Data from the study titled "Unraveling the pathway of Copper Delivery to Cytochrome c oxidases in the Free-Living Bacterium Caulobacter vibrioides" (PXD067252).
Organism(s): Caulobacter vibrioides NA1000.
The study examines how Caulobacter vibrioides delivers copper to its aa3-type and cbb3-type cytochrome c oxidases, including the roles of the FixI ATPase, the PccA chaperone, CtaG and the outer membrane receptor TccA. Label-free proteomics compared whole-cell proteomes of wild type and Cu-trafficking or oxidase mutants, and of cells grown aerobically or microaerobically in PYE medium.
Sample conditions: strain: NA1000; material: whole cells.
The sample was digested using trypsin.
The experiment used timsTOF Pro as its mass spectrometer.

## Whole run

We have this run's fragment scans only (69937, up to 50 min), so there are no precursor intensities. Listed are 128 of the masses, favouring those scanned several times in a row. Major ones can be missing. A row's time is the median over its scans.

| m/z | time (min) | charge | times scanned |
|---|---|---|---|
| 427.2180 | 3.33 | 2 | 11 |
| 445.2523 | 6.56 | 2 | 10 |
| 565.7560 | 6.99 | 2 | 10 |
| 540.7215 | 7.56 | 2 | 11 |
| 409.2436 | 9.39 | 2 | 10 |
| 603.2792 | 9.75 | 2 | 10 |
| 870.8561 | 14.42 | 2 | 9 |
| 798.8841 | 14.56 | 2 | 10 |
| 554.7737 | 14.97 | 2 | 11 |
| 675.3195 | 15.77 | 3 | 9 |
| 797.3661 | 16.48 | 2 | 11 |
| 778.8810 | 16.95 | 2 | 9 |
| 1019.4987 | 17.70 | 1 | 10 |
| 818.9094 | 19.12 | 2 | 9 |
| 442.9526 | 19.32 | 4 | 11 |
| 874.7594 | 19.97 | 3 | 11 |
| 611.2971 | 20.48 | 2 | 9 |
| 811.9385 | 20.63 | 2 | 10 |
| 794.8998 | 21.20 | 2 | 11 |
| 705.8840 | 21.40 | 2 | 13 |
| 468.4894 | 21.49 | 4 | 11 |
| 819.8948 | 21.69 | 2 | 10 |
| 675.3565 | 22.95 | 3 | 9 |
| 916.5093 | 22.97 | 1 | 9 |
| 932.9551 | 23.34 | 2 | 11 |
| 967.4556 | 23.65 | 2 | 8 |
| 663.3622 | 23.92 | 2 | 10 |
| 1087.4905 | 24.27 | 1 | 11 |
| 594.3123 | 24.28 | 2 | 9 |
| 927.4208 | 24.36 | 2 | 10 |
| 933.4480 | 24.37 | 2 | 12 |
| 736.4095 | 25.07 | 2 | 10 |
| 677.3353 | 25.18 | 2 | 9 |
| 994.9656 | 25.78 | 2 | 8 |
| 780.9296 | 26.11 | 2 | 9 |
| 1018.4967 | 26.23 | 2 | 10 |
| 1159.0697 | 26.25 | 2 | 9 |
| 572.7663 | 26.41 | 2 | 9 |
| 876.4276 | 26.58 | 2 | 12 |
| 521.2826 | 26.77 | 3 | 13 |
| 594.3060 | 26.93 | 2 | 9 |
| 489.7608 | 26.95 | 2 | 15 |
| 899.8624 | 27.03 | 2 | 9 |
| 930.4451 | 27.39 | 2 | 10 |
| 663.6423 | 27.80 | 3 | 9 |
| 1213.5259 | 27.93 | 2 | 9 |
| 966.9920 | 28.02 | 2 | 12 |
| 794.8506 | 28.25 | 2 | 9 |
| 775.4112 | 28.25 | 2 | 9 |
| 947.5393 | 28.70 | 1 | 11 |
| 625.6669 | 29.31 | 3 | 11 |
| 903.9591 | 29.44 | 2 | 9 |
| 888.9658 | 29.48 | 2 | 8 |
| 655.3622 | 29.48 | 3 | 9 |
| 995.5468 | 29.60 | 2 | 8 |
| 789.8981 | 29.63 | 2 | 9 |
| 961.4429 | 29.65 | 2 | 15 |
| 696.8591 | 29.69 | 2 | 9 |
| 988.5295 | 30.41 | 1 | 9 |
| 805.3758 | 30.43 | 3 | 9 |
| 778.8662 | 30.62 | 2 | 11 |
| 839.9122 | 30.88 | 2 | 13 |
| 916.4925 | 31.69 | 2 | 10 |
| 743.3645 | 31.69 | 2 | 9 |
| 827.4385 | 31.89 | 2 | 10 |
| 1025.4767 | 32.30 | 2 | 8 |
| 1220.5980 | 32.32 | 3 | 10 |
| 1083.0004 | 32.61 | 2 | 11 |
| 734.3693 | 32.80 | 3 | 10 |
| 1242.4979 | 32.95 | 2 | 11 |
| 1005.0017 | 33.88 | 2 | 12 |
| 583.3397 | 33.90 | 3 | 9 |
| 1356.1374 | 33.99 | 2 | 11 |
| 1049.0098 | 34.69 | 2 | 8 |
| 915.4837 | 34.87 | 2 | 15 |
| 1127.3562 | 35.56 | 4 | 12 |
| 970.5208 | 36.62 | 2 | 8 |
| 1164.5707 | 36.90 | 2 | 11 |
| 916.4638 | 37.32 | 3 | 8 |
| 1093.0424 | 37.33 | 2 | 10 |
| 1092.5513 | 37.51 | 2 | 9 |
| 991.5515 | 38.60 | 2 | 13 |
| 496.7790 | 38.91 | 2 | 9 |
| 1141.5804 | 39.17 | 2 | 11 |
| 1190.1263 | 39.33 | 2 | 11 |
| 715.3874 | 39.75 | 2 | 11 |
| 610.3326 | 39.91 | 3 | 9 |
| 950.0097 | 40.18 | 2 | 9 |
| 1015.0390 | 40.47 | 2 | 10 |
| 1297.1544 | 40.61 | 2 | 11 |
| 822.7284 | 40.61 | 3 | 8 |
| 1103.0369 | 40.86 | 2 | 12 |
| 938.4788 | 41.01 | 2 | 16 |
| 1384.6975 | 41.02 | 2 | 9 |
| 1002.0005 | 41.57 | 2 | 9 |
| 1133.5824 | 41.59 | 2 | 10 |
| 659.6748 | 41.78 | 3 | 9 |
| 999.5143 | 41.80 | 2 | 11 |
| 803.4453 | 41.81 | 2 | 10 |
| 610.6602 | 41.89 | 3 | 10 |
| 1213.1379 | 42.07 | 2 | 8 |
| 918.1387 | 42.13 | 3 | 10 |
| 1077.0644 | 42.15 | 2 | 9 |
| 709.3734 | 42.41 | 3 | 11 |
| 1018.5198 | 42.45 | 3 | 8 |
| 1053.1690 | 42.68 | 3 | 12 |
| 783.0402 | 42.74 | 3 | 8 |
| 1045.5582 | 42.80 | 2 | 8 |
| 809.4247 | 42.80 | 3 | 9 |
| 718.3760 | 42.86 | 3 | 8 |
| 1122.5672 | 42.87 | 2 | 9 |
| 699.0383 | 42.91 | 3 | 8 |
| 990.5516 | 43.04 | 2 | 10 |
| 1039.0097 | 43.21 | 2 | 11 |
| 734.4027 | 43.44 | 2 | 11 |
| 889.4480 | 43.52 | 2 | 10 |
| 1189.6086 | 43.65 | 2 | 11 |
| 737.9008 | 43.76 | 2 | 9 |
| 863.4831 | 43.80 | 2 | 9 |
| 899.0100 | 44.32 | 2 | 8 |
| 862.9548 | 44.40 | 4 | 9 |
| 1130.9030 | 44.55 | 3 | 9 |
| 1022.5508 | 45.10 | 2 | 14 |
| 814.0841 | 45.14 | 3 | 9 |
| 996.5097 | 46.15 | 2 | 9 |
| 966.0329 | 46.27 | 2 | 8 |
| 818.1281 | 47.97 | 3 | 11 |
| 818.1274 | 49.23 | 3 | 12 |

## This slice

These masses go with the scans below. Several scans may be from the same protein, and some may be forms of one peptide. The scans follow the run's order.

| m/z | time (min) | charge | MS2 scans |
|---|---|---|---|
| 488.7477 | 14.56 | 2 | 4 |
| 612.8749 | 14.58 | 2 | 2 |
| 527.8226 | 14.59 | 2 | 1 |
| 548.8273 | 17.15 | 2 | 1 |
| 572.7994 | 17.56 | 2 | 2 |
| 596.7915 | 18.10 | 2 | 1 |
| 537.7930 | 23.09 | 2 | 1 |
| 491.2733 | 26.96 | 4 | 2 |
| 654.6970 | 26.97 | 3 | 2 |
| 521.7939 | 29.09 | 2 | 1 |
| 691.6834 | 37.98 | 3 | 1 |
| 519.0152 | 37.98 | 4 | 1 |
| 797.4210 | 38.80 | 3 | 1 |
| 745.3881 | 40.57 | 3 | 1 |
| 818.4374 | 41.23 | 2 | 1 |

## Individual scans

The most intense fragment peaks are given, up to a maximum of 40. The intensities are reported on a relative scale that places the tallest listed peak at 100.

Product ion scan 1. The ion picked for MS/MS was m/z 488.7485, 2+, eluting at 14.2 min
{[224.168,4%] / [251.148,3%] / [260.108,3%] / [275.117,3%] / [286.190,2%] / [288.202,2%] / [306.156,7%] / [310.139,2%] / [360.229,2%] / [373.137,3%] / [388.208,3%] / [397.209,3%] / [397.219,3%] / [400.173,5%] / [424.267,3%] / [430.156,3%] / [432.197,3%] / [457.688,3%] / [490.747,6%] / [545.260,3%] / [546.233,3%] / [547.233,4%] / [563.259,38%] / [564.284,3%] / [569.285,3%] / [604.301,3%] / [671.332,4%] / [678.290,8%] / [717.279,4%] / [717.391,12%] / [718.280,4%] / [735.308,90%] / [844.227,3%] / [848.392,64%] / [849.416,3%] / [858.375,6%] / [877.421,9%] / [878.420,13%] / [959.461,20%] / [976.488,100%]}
Candidate: KLGDQEMR 0.99
Source protein: Serine acetyltransferase (CCNA_02734, A0A0H3CBB9)
Peak identities: {"306.16": "y2", "373.14": "internal-DQE", "397.21": "b4-NH3", "430.16": "internal-GDQE", "546.23": "y4-NH3", "563.26": "y4", "671.33": "b6", "678.29": "y5", "718.28": "y6-NH3", "735.31": "y6", "848.39": "y7", "976.49": "precursor"}

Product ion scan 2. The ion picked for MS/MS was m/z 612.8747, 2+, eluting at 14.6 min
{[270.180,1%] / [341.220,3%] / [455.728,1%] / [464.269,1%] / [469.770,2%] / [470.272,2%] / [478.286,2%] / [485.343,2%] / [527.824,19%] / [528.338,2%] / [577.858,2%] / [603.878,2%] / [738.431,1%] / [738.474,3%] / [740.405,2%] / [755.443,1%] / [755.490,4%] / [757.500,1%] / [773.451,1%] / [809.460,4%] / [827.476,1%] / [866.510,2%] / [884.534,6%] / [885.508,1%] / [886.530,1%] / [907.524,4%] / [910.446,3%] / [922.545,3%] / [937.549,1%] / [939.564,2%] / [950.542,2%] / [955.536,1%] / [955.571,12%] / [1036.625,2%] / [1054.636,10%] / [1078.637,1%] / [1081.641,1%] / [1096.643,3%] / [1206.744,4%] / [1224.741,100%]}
Candidate: AVVAENRPLKK 0.99
Source protein: Multifunctional fatty acid oxidation complex subunit alpha FadJ (fadJ, A0A0H3CEI3)
Peak identities: {"270.18": "b3", "341.22": "b4", "469.77": "y8-NH3++", "470.27": "y8-NH3++ 13C", "478.29": "y8++", "485.34": "y4", "527.82": "y9++", "603.88": "precursor-H2O++", "738.47": "y6-NH3", "740.41": "b7", "755.49": "y6", "866.51": "y7-H2O", "884.53": "y7", "922.55": "a9", "937.55": "y8-H2O", "950.54": "b9", "955.57": "y8", "1036.63": "y9-H2O", "1054.64": "y9", "1078.64": "b10", "1224.74": "precursor"}

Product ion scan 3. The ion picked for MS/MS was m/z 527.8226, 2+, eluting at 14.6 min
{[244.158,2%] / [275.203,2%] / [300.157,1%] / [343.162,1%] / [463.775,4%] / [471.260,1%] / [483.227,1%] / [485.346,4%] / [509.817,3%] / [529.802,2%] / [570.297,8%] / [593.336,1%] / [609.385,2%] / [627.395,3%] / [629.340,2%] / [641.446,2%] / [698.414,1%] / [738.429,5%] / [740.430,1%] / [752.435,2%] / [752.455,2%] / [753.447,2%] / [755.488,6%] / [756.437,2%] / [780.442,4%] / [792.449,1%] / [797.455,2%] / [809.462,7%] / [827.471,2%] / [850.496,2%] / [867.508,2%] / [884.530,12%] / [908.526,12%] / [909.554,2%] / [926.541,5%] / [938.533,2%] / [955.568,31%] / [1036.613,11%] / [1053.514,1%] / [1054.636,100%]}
Relative to scan 2, the neutral mass is about 170.10 Da lighter. Recurring here: that scan's y4, y6, y7 and y8. Moved by the same mass: scan 2's b7 to 570.30 (b5 here), b9 to 780.44 (b7 here), b10 to 908.53 (b8 here).
Candidate: VAENRPLKK 0.99
Source protein: Multifunctional fatty acid oxidation complex subunit alpha FadJ (fadJ, A0A0H3CEI3)
Peak identities: {"275.20": "y2", "300.16": "b3", "485.35": "y4", "570.30": "b5", "641.45": "y5", "755.49": "y6", "780.44": "b7", "867.51": "y7-NH3", "884.53": "y7", "908.53": "b8", "938.53": "y8-NH3", "955.57": "y8", "1054.64": "precursor"}

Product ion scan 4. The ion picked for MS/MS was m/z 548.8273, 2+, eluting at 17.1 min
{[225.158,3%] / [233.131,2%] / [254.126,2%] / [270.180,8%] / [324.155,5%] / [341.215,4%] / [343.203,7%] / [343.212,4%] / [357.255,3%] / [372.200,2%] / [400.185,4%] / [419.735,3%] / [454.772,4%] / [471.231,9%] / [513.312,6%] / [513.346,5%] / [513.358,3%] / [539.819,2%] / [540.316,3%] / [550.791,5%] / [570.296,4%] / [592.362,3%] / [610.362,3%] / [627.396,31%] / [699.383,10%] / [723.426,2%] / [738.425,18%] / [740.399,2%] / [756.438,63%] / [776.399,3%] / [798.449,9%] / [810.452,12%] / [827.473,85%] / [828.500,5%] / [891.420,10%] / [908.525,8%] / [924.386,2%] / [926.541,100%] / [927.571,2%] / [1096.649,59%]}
Relative to scan 2, this peptide measures about 128.09 Da lighter. Shared peaks include that scan's b3, b4 and b7. Moved by the same mass: scan 2's y4 to 357.26 (y3 here), y6 to 627.40 (y5 here), y7 to 756.44 (y6 here), y8 to 827.47 (y7 here), y9 to 926.54 (y8 here).
Candidate: AVVAENRPLK 0.99
Source protein: Multifunctional fatty acid oxidation complex subunit alpha FadJ (fadJ, A0A0H3CEI3)
Peak identities: {"270.18": "b3", "341.22": "b4", "357.26": "y3", "454.77": "y8-H2O++", "471.23": "internal-AENR", "513.31": "y9++", "513.35": "y4", "539.82": "precursor-H2O++", "540.32": "precursor-NH3++", "610.36": "y5-NH3", "627.40": "y5", "738.43": "y6-H2O", "740.40": "b7", "756.44": "y6", "810.45": "y7-NH3", "827.47": "y7", "908.53": "y8-H2O", "926.54": "y8", "1096.65": "precursor"}

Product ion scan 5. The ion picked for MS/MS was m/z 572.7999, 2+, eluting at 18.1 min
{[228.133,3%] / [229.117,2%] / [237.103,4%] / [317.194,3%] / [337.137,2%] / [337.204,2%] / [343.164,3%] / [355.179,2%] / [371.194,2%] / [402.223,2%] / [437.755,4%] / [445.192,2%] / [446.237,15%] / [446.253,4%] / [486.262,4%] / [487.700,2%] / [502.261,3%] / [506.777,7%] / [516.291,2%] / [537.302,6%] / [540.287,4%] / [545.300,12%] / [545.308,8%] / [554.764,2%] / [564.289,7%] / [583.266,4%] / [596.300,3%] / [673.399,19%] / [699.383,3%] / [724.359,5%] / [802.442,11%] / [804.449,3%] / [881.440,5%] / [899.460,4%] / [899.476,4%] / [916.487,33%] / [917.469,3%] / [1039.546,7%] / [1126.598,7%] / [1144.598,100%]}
Candidate: DLNEKVEAAR 0.99
Source protein: Multifunctional fatty acid oxidation complex subunit alpha FadJ (fadJ, A0A0H3CEI3)
Peak identities: {"229.12": "b2", "317.19": "y3", "337.20": "y6++", "343.16": "b3", "371.19": "internal-VEAA", "446.24": "y4", "506.78": "y9-NH3++", "545.31": "y5", "564.29": "precursor-NH3++", "583.27": "b5-NH3", "673.40": "y6", "802.44": "y7", "881.44": "b8-H2O", "899.46": "b8", "916.49": "y8", "1144.60": "precursor"}

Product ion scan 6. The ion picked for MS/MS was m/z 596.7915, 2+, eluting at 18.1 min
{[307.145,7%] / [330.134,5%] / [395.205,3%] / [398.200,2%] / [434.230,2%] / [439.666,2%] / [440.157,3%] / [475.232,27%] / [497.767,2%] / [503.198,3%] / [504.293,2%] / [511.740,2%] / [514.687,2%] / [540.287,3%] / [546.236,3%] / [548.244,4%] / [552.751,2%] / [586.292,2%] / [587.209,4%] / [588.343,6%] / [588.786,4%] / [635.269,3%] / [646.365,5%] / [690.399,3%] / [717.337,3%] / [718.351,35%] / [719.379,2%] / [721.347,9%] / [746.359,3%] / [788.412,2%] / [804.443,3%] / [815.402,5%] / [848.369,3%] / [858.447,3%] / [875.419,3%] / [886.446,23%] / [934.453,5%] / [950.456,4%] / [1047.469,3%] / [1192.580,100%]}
Candidate: AVFERDPAC[Carbamidomethyl]K 0.99
Source protein: Serine acetyltransferase (CCNA_02734, A0A0H3CBB9)
Peak identities: {"307.15": "y2", "475.23": "y4", "511.74": "y8++", "548.24": "internal-FERD", "552.75": "y9-NH3++", "586.29": "b5-NH3", "718.35": "b6", "746.36": "y6", "815.40": "b7", "858.45": "a8", "875.42": "y7", "886.45": "b8", "1192.58": "precursor"}

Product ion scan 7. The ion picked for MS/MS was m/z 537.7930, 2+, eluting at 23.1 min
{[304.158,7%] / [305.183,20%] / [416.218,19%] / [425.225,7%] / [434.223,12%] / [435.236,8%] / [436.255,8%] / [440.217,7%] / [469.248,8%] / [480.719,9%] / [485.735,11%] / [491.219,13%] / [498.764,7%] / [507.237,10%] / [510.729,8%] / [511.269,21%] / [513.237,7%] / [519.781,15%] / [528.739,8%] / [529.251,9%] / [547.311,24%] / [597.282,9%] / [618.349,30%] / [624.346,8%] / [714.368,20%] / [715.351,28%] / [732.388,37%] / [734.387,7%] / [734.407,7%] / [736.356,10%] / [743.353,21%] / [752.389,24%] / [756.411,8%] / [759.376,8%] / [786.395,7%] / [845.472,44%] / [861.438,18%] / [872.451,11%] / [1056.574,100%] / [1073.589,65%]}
Candidate: QTINALETGK 0.99
Source protein: Cro/CI-family transcriptional regulator (CCNA_02315, A0A0H3C8R8)
Peak identities: {"305.18": "y3", "416.22": "y4-H2O", "434.22": "y4", "440.22": "b4-NH3", "547.31": "y5", "618.35": "y6", "624.35": "b6-NH3", "714.37": "y7-H2O", "732.39": "y7", "752.39": "b7-H2O", "845.47": "y8"}

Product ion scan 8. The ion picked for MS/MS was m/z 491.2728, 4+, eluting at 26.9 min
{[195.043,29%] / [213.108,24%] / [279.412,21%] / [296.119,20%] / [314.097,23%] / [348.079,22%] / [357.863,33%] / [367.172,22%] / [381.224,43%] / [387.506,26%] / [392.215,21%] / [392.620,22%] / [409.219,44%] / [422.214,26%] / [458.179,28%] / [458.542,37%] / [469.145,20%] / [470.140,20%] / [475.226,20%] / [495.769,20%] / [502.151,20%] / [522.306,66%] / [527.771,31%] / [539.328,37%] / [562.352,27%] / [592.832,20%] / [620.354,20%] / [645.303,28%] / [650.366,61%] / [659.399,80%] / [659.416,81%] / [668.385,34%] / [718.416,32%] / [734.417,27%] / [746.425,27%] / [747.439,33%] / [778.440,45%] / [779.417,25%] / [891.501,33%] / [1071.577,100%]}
Candidate: GTIHLQQLPNNSPSSLKK 0.90
Source protein: Uncharacterized protein (CCNA_01784, A0A0H3C8T9)
Peak identities: {"357.86": "y10+++", "381.22": "a4", "409.22": "b4", "522.31": "b5", "527.77": "y10-NH3++", "562.35": "y5", "592.83": "y11++", "650.37": "b6", "659.42": "y6", "891.50": "b8", "1071.58": "y10"}

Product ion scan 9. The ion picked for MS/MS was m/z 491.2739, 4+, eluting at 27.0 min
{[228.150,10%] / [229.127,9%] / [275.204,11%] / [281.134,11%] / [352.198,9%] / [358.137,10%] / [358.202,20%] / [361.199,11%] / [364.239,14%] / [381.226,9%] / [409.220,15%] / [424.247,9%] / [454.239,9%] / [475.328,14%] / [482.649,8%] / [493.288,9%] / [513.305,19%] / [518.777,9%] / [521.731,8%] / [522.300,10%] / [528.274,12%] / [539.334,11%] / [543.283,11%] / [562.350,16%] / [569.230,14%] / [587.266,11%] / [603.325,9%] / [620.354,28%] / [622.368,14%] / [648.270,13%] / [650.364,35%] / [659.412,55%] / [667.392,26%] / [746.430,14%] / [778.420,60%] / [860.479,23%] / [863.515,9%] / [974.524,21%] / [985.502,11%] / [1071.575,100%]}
The same precursor as scan 8 and at about the same time. Recurring here: that scan's b4, b5, b6, y5, y6 and y10.
Candidate: GTIHLQQLPNNSPSSLKK 0.99
Source protein: Uncharacterized protein (CCNA_01784, A0A0H3C8T9)
Peak identities: {"275.20": "y2", "352.20": "internal-TIH", "381.23": "a4", "409.22": "b4", "475.33": "y4", "513.31": "internal-PSSLK", "522.30": "b5", "543.28": "b10-NH3++", "562.35": "y5", "622.37": "a6", "650.36": "b6", "659.41": "y6", "746.43": "y7", "778.42": "b7", "860.48": "y8", "974.52": "y9", "1071.58": "y10"}

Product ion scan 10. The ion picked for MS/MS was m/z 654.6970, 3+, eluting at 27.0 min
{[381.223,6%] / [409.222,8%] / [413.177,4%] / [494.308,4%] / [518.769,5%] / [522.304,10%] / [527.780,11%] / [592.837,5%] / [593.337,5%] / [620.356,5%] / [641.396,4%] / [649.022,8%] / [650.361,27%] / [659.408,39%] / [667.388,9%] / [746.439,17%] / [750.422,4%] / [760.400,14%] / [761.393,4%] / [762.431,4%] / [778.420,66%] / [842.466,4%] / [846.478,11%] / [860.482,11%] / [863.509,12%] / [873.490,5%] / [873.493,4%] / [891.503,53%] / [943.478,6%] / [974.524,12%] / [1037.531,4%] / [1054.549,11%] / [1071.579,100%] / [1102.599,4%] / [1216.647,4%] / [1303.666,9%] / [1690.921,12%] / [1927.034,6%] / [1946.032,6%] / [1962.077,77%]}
Same neutral mass as scan 9, at another charge and at about the same time. Recurring here: that scan's b5, b6, b7, y6, y7, y8, y9 and y10.
Candidate: GTIHLQQLPNNSPSSLKK 0.99
Source protein: Uncharacterized protein (CCNA_01784, A0A0H3C8T9)
Peak identities: {"381.22": "a4", "409.22": "b4", "413.18": "internal-PNNS", "494.31": "a5", "522.30": "b5", "527.78": "y10-NH3++", "592.84": "y11++", "593.34": "y11++ 13C", "641.40": "y6-H2O", "649.02": "precursor-NH3+++", "650.36": "b6", "659.41": "y6", "746.44": "y7", "750.42": "a7", "761.39": "b7-NH3", "778.42": "b7", "842.47": "y8-H2O", "860.48": "y8", "863.51": "a8", "873.49": "b8-H2O", "891.50": "b8", "974.52": "y9", "1054.55": "y10-NH3", "1071.58": "y10", "1102.60": "b10", "1216.65": "b11", "1303.67": "b12", "1690.92": "y15", "1962.08": "precursor"}

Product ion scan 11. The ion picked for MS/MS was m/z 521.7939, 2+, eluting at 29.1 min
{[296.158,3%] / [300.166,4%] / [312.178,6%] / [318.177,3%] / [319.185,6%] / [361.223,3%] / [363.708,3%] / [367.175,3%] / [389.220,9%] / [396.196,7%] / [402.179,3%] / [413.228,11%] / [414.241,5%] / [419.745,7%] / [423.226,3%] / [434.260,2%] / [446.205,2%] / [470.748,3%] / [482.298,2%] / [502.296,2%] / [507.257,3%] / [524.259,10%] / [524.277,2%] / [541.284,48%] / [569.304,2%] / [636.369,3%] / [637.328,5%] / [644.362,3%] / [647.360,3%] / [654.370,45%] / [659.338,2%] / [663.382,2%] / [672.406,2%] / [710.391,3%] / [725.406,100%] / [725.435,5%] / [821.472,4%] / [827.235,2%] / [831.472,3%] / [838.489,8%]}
Candidate: GFLALQTHR 0.99
Source protein: Serine acetyltransferase (CCNA_02734, A0A0H3CBB9)
Peak identities: {"300.17": "b3-H2O", "312.18": "y2", "318.18": "b3", "361.22": "a4", "367.18": "internal-QTH", "389.22": "b4", "396.20": "y3-NH3", "413.23": "y3", "419.75": "y7++", "502.30": "b5", "524.26": "y4-NH3", "541.28": "y4", "636.37": "y5-H2O", "654.37": "y5", "725.41": "y6", "821.47": "y7-NH3", "838.49": "y7"}

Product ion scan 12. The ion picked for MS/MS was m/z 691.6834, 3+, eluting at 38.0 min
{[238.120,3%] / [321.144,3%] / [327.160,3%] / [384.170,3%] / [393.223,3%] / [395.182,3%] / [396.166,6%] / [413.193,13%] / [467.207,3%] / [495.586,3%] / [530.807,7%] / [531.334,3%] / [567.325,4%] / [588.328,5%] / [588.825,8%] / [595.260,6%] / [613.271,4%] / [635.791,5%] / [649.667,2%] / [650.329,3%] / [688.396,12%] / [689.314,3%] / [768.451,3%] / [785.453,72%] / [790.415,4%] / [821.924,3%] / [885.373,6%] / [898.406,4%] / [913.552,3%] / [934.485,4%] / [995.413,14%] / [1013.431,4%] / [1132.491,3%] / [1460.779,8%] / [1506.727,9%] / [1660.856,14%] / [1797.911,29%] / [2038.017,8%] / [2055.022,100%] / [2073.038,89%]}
Candidate: QFHAELGDDFKPSALLER 0.90
Source protein: Multifunctional fatty acid oxidation complex subunit alpha FadJ (fadJ, A0A0H3CEI3)
Peak identities: {"393.22": "y7++", "395.18": "b3-H2O", "396.17": "b3-NH3", "413.19": "b3", "467.21": "b4-NH3", "530.81": "y9++", "588.33": "y10++", "595.26": "b5-H2O", "613.27": "b5", "635.79": "b11-H2O++", "688.40": "y6", "785.45": "y7", "821.92": "y15-H2O++", "898.41": "b8", "913.55": "y8", "995.41": "b9-H2O", "1013.43": "b9", "1460.78": "y13", "1660.86": "y15", "1797.91": "y16", "2073.04": "precursor"}

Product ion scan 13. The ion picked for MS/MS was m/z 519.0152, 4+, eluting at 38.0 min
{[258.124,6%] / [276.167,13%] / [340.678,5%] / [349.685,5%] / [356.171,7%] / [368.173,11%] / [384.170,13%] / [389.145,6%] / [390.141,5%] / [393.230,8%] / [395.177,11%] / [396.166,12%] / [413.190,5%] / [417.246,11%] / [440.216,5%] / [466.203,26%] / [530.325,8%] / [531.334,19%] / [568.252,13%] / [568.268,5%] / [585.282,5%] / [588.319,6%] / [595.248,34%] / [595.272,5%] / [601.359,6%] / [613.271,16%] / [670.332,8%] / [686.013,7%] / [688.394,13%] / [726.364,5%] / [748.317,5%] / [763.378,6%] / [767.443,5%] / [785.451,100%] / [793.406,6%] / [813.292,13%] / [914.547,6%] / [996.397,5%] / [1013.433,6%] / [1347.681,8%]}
Same neutral mass as scan 12, in a different charge state and at about the same time. The peaks in common include that scan's b3, b5, b9, y6, y7, y7++ and y10++.
Candidate: QFHAELGDDFKPSALLER 0.99
Source protein: Multifunctional fatty acid oxidation complex subunit alpha FadJ (fadJ, A0A0H3CEI3)
Peak identities: {"258.12": "b2-H2O", "276.17": "internal-FK", "356.17": "internal-FHA", "393.23": "y7++", "395.18": "b3-H2O", "396.17": "b3-NH3", "413.19": "b3", "417.25": "y3", "530.33": "y4", "588.32": "y10++", "595.27": "b5-H2O", "601.36": "y5", "613.27": "b5", "688.39": "y6", "726.36": "b6", "767.44": "y7-H2O", "785.45": "y7", "996.40": "b9-NH3", "1013.43": "b9", "1347.68": "y12"}

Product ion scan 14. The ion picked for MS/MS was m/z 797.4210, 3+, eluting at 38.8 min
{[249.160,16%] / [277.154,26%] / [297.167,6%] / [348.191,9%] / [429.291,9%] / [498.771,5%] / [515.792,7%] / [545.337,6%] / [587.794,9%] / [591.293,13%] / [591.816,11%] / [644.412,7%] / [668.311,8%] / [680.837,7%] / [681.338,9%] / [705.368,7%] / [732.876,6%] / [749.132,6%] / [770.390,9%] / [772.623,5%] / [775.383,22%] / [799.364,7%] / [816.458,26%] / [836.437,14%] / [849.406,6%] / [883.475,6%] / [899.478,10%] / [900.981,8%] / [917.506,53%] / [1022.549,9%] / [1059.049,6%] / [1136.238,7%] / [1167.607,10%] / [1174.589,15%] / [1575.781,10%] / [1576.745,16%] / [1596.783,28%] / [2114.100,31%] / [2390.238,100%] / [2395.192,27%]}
Candidate: YIAGWKPGTAEWITGDVELKR 0.99
Source protein: Uncharacterized protein (CCNA_01784, A0A0H3C8T9)
Peak identities: {"249.16": "a2", "277.15": "b2", "348.19": "b3", "515.79": "y9++", "545.34": "y4", "587.79": "b11++", "591.29": "b5", "644.41": "y5", "680.84": "b12++", "681.34": "b12++ 13C", "705.37": "y19+++", "816.46": "y7", "836.44": "y15++", "917.51": "y8", "1174.59": "b11", "2114.10": "y19", "2390.24": "precursor"}

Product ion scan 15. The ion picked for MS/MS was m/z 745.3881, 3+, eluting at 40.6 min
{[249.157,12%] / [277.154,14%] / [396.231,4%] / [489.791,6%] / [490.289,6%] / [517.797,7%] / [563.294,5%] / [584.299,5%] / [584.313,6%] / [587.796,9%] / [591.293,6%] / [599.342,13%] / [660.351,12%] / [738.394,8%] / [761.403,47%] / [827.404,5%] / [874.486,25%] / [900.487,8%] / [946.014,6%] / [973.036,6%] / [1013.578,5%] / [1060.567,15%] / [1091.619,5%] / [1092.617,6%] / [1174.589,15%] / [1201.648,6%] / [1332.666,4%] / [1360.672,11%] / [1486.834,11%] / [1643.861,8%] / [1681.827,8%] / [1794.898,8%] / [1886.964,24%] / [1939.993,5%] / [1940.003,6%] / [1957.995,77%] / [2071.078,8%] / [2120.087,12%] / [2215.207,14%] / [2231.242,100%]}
Against scan 14, this peptide measures about 156.10 Da lighter. Recurring here: that scan's b2, b5, b11 and b11++. Shifted by that mass: scan 14's y7 to 660.35 (y6 here), y8 to 761.40 (y7 here), y19 to 1958.00 (y18 here).
Candidate: YIAGWKPGTAEWITGDVELK 0.90
Source protein: Uncharacterized protein (CCNA_01784, A0A0H3C8T9)
Peak identities: {"249.16": "a2", "277.15": "b2", "563.29": "a5", "587.80": "b11++", "591.29": "b5", "660.35": "y6", "761.40": "y7", "874.49": "y8", "1060.57": "y9", "1174.59": "b11", "1332.67": "a12", "1360.67": "b12", "1643.86": "y15", "1886.96": "y17", "1939.99": "y18-H2O", "1958.00": "y18", "2071.08": "y19"}
Probable co-eluting peptide: KVNSAVFPGLQGGPLEHVIAAK [z=3] - b9 900.49, b10 1013.58, y11 1091.62, y15 1486.83

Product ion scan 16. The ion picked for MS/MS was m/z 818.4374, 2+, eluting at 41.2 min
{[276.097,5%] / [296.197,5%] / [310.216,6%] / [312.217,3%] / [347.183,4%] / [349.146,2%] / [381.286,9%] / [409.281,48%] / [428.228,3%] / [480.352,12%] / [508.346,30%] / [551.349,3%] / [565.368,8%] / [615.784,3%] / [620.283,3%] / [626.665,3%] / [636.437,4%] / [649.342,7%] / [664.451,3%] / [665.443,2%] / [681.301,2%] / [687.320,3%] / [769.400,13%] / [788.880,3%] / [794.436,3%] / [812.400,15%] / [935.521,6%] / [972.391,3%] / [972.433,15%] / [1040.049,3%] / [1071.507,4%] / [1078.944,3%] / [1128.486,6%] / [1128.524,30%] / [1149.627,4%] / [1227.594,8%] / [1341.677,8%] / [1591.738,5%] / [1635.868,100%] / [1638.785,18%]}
Candidate: VPVLVGVC[Carbamidomethyl]YGFVGNR 0.99
Source protein: Multifunctional fatty acid oxidation complex subunit alpha FadJ (fadJ, A0A0H3CEI3)
Peak identities: {"296.20": "b3", "381.29": "a4", "409.28": "b4", "428.23": "y4-NH3", "480.35": "a5", "508.35": "b5", "565.37": "b6", "649.34": "y6", "812.40": "y7", "972.43": "y8", "1071.51": "y9", "1128.52": "y10", "1227.59": "y11", "1635.87": "precursor"}

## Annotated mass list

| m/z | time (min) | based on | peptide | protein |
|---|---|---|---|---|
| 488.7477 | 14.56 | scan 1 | KLGDQEMR | Serine acetyltransferase (A0A0H3CBB9) |
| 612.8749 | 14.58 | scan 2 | AVVAENRPLKK | fadJ |
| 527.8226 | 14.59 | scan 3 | VAENRPLKK | fadJ |
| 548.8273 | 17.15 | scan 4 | AVVAENRPLK | fadJ |
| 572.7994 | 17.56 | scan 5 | DLNEKVEAAR | fadJ |
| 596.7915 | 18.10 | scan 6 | AVFERDPAC[Carbamidomethyl]K | Serine acetyltransferase (A0A0H3CBB9) |
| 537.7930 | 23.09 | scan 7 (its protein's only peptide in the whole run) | QTINALETGK | Cro/CI-family transcriptional regulator (A0A0H3C8R8) (rests on one peptide) |
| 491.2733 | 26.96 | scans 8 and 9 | GTIHLQQLPNNSPSSLKK | Uncharacterized protein (A0A0H3C8T9) |
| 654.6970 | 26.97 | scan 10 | GTIHLQQLPNNSPSSLKK | Uncharacterized protein (A0A0H3C8T9) |
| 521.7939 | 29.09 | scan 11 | GFLALQTHR | Serine acetyltransferase (A0A0H3CBB9) |
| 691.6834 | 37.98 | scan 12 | QFHAELGDDFKPSALLER | fadJ |
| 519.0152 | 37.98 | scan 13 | QFHAELGDDFKPSALLER | fadJ |
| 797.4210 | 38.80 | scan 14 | YIAGWKPGTAEWITGDVELKR | Uncharacterized protein (A0A0H3C8T9) |
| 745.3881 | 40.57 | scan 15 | YIAGWKPGTAEWITGDVELK | Uncharacterized protein (A0A0H3C8T9) |
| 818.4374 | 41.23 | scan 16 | VPVLVGVC[Carbamidomethyl]YGFVGNR | fadJ |

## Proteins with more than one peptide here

- Scans 1, 6 and 11: 3 peptides of Serine acetyltransferase (CCNA_02734, A0A0H3CBB9). These scans cover residues 70-77, 105-114 and 125-133 of its 290 residues.
- Scans 2, 3, 4, 5, 12, 13 and 16: 6 peptides of Multifunctional fatty acid oxidation complex subunit alpha FadJ (fadJ, A0A0H3CEI3). These scans cover residues 196-206, 209-218, 478-492 and 668-685 of its 696 residues.
- Scans 8, 9, 10, 14 and 15: 3 peptides of Uncharacterized protein (CCNA_01784, A0A0H3C8T9). These scans cover residues 55-72 and 81-101 of its 130 residues.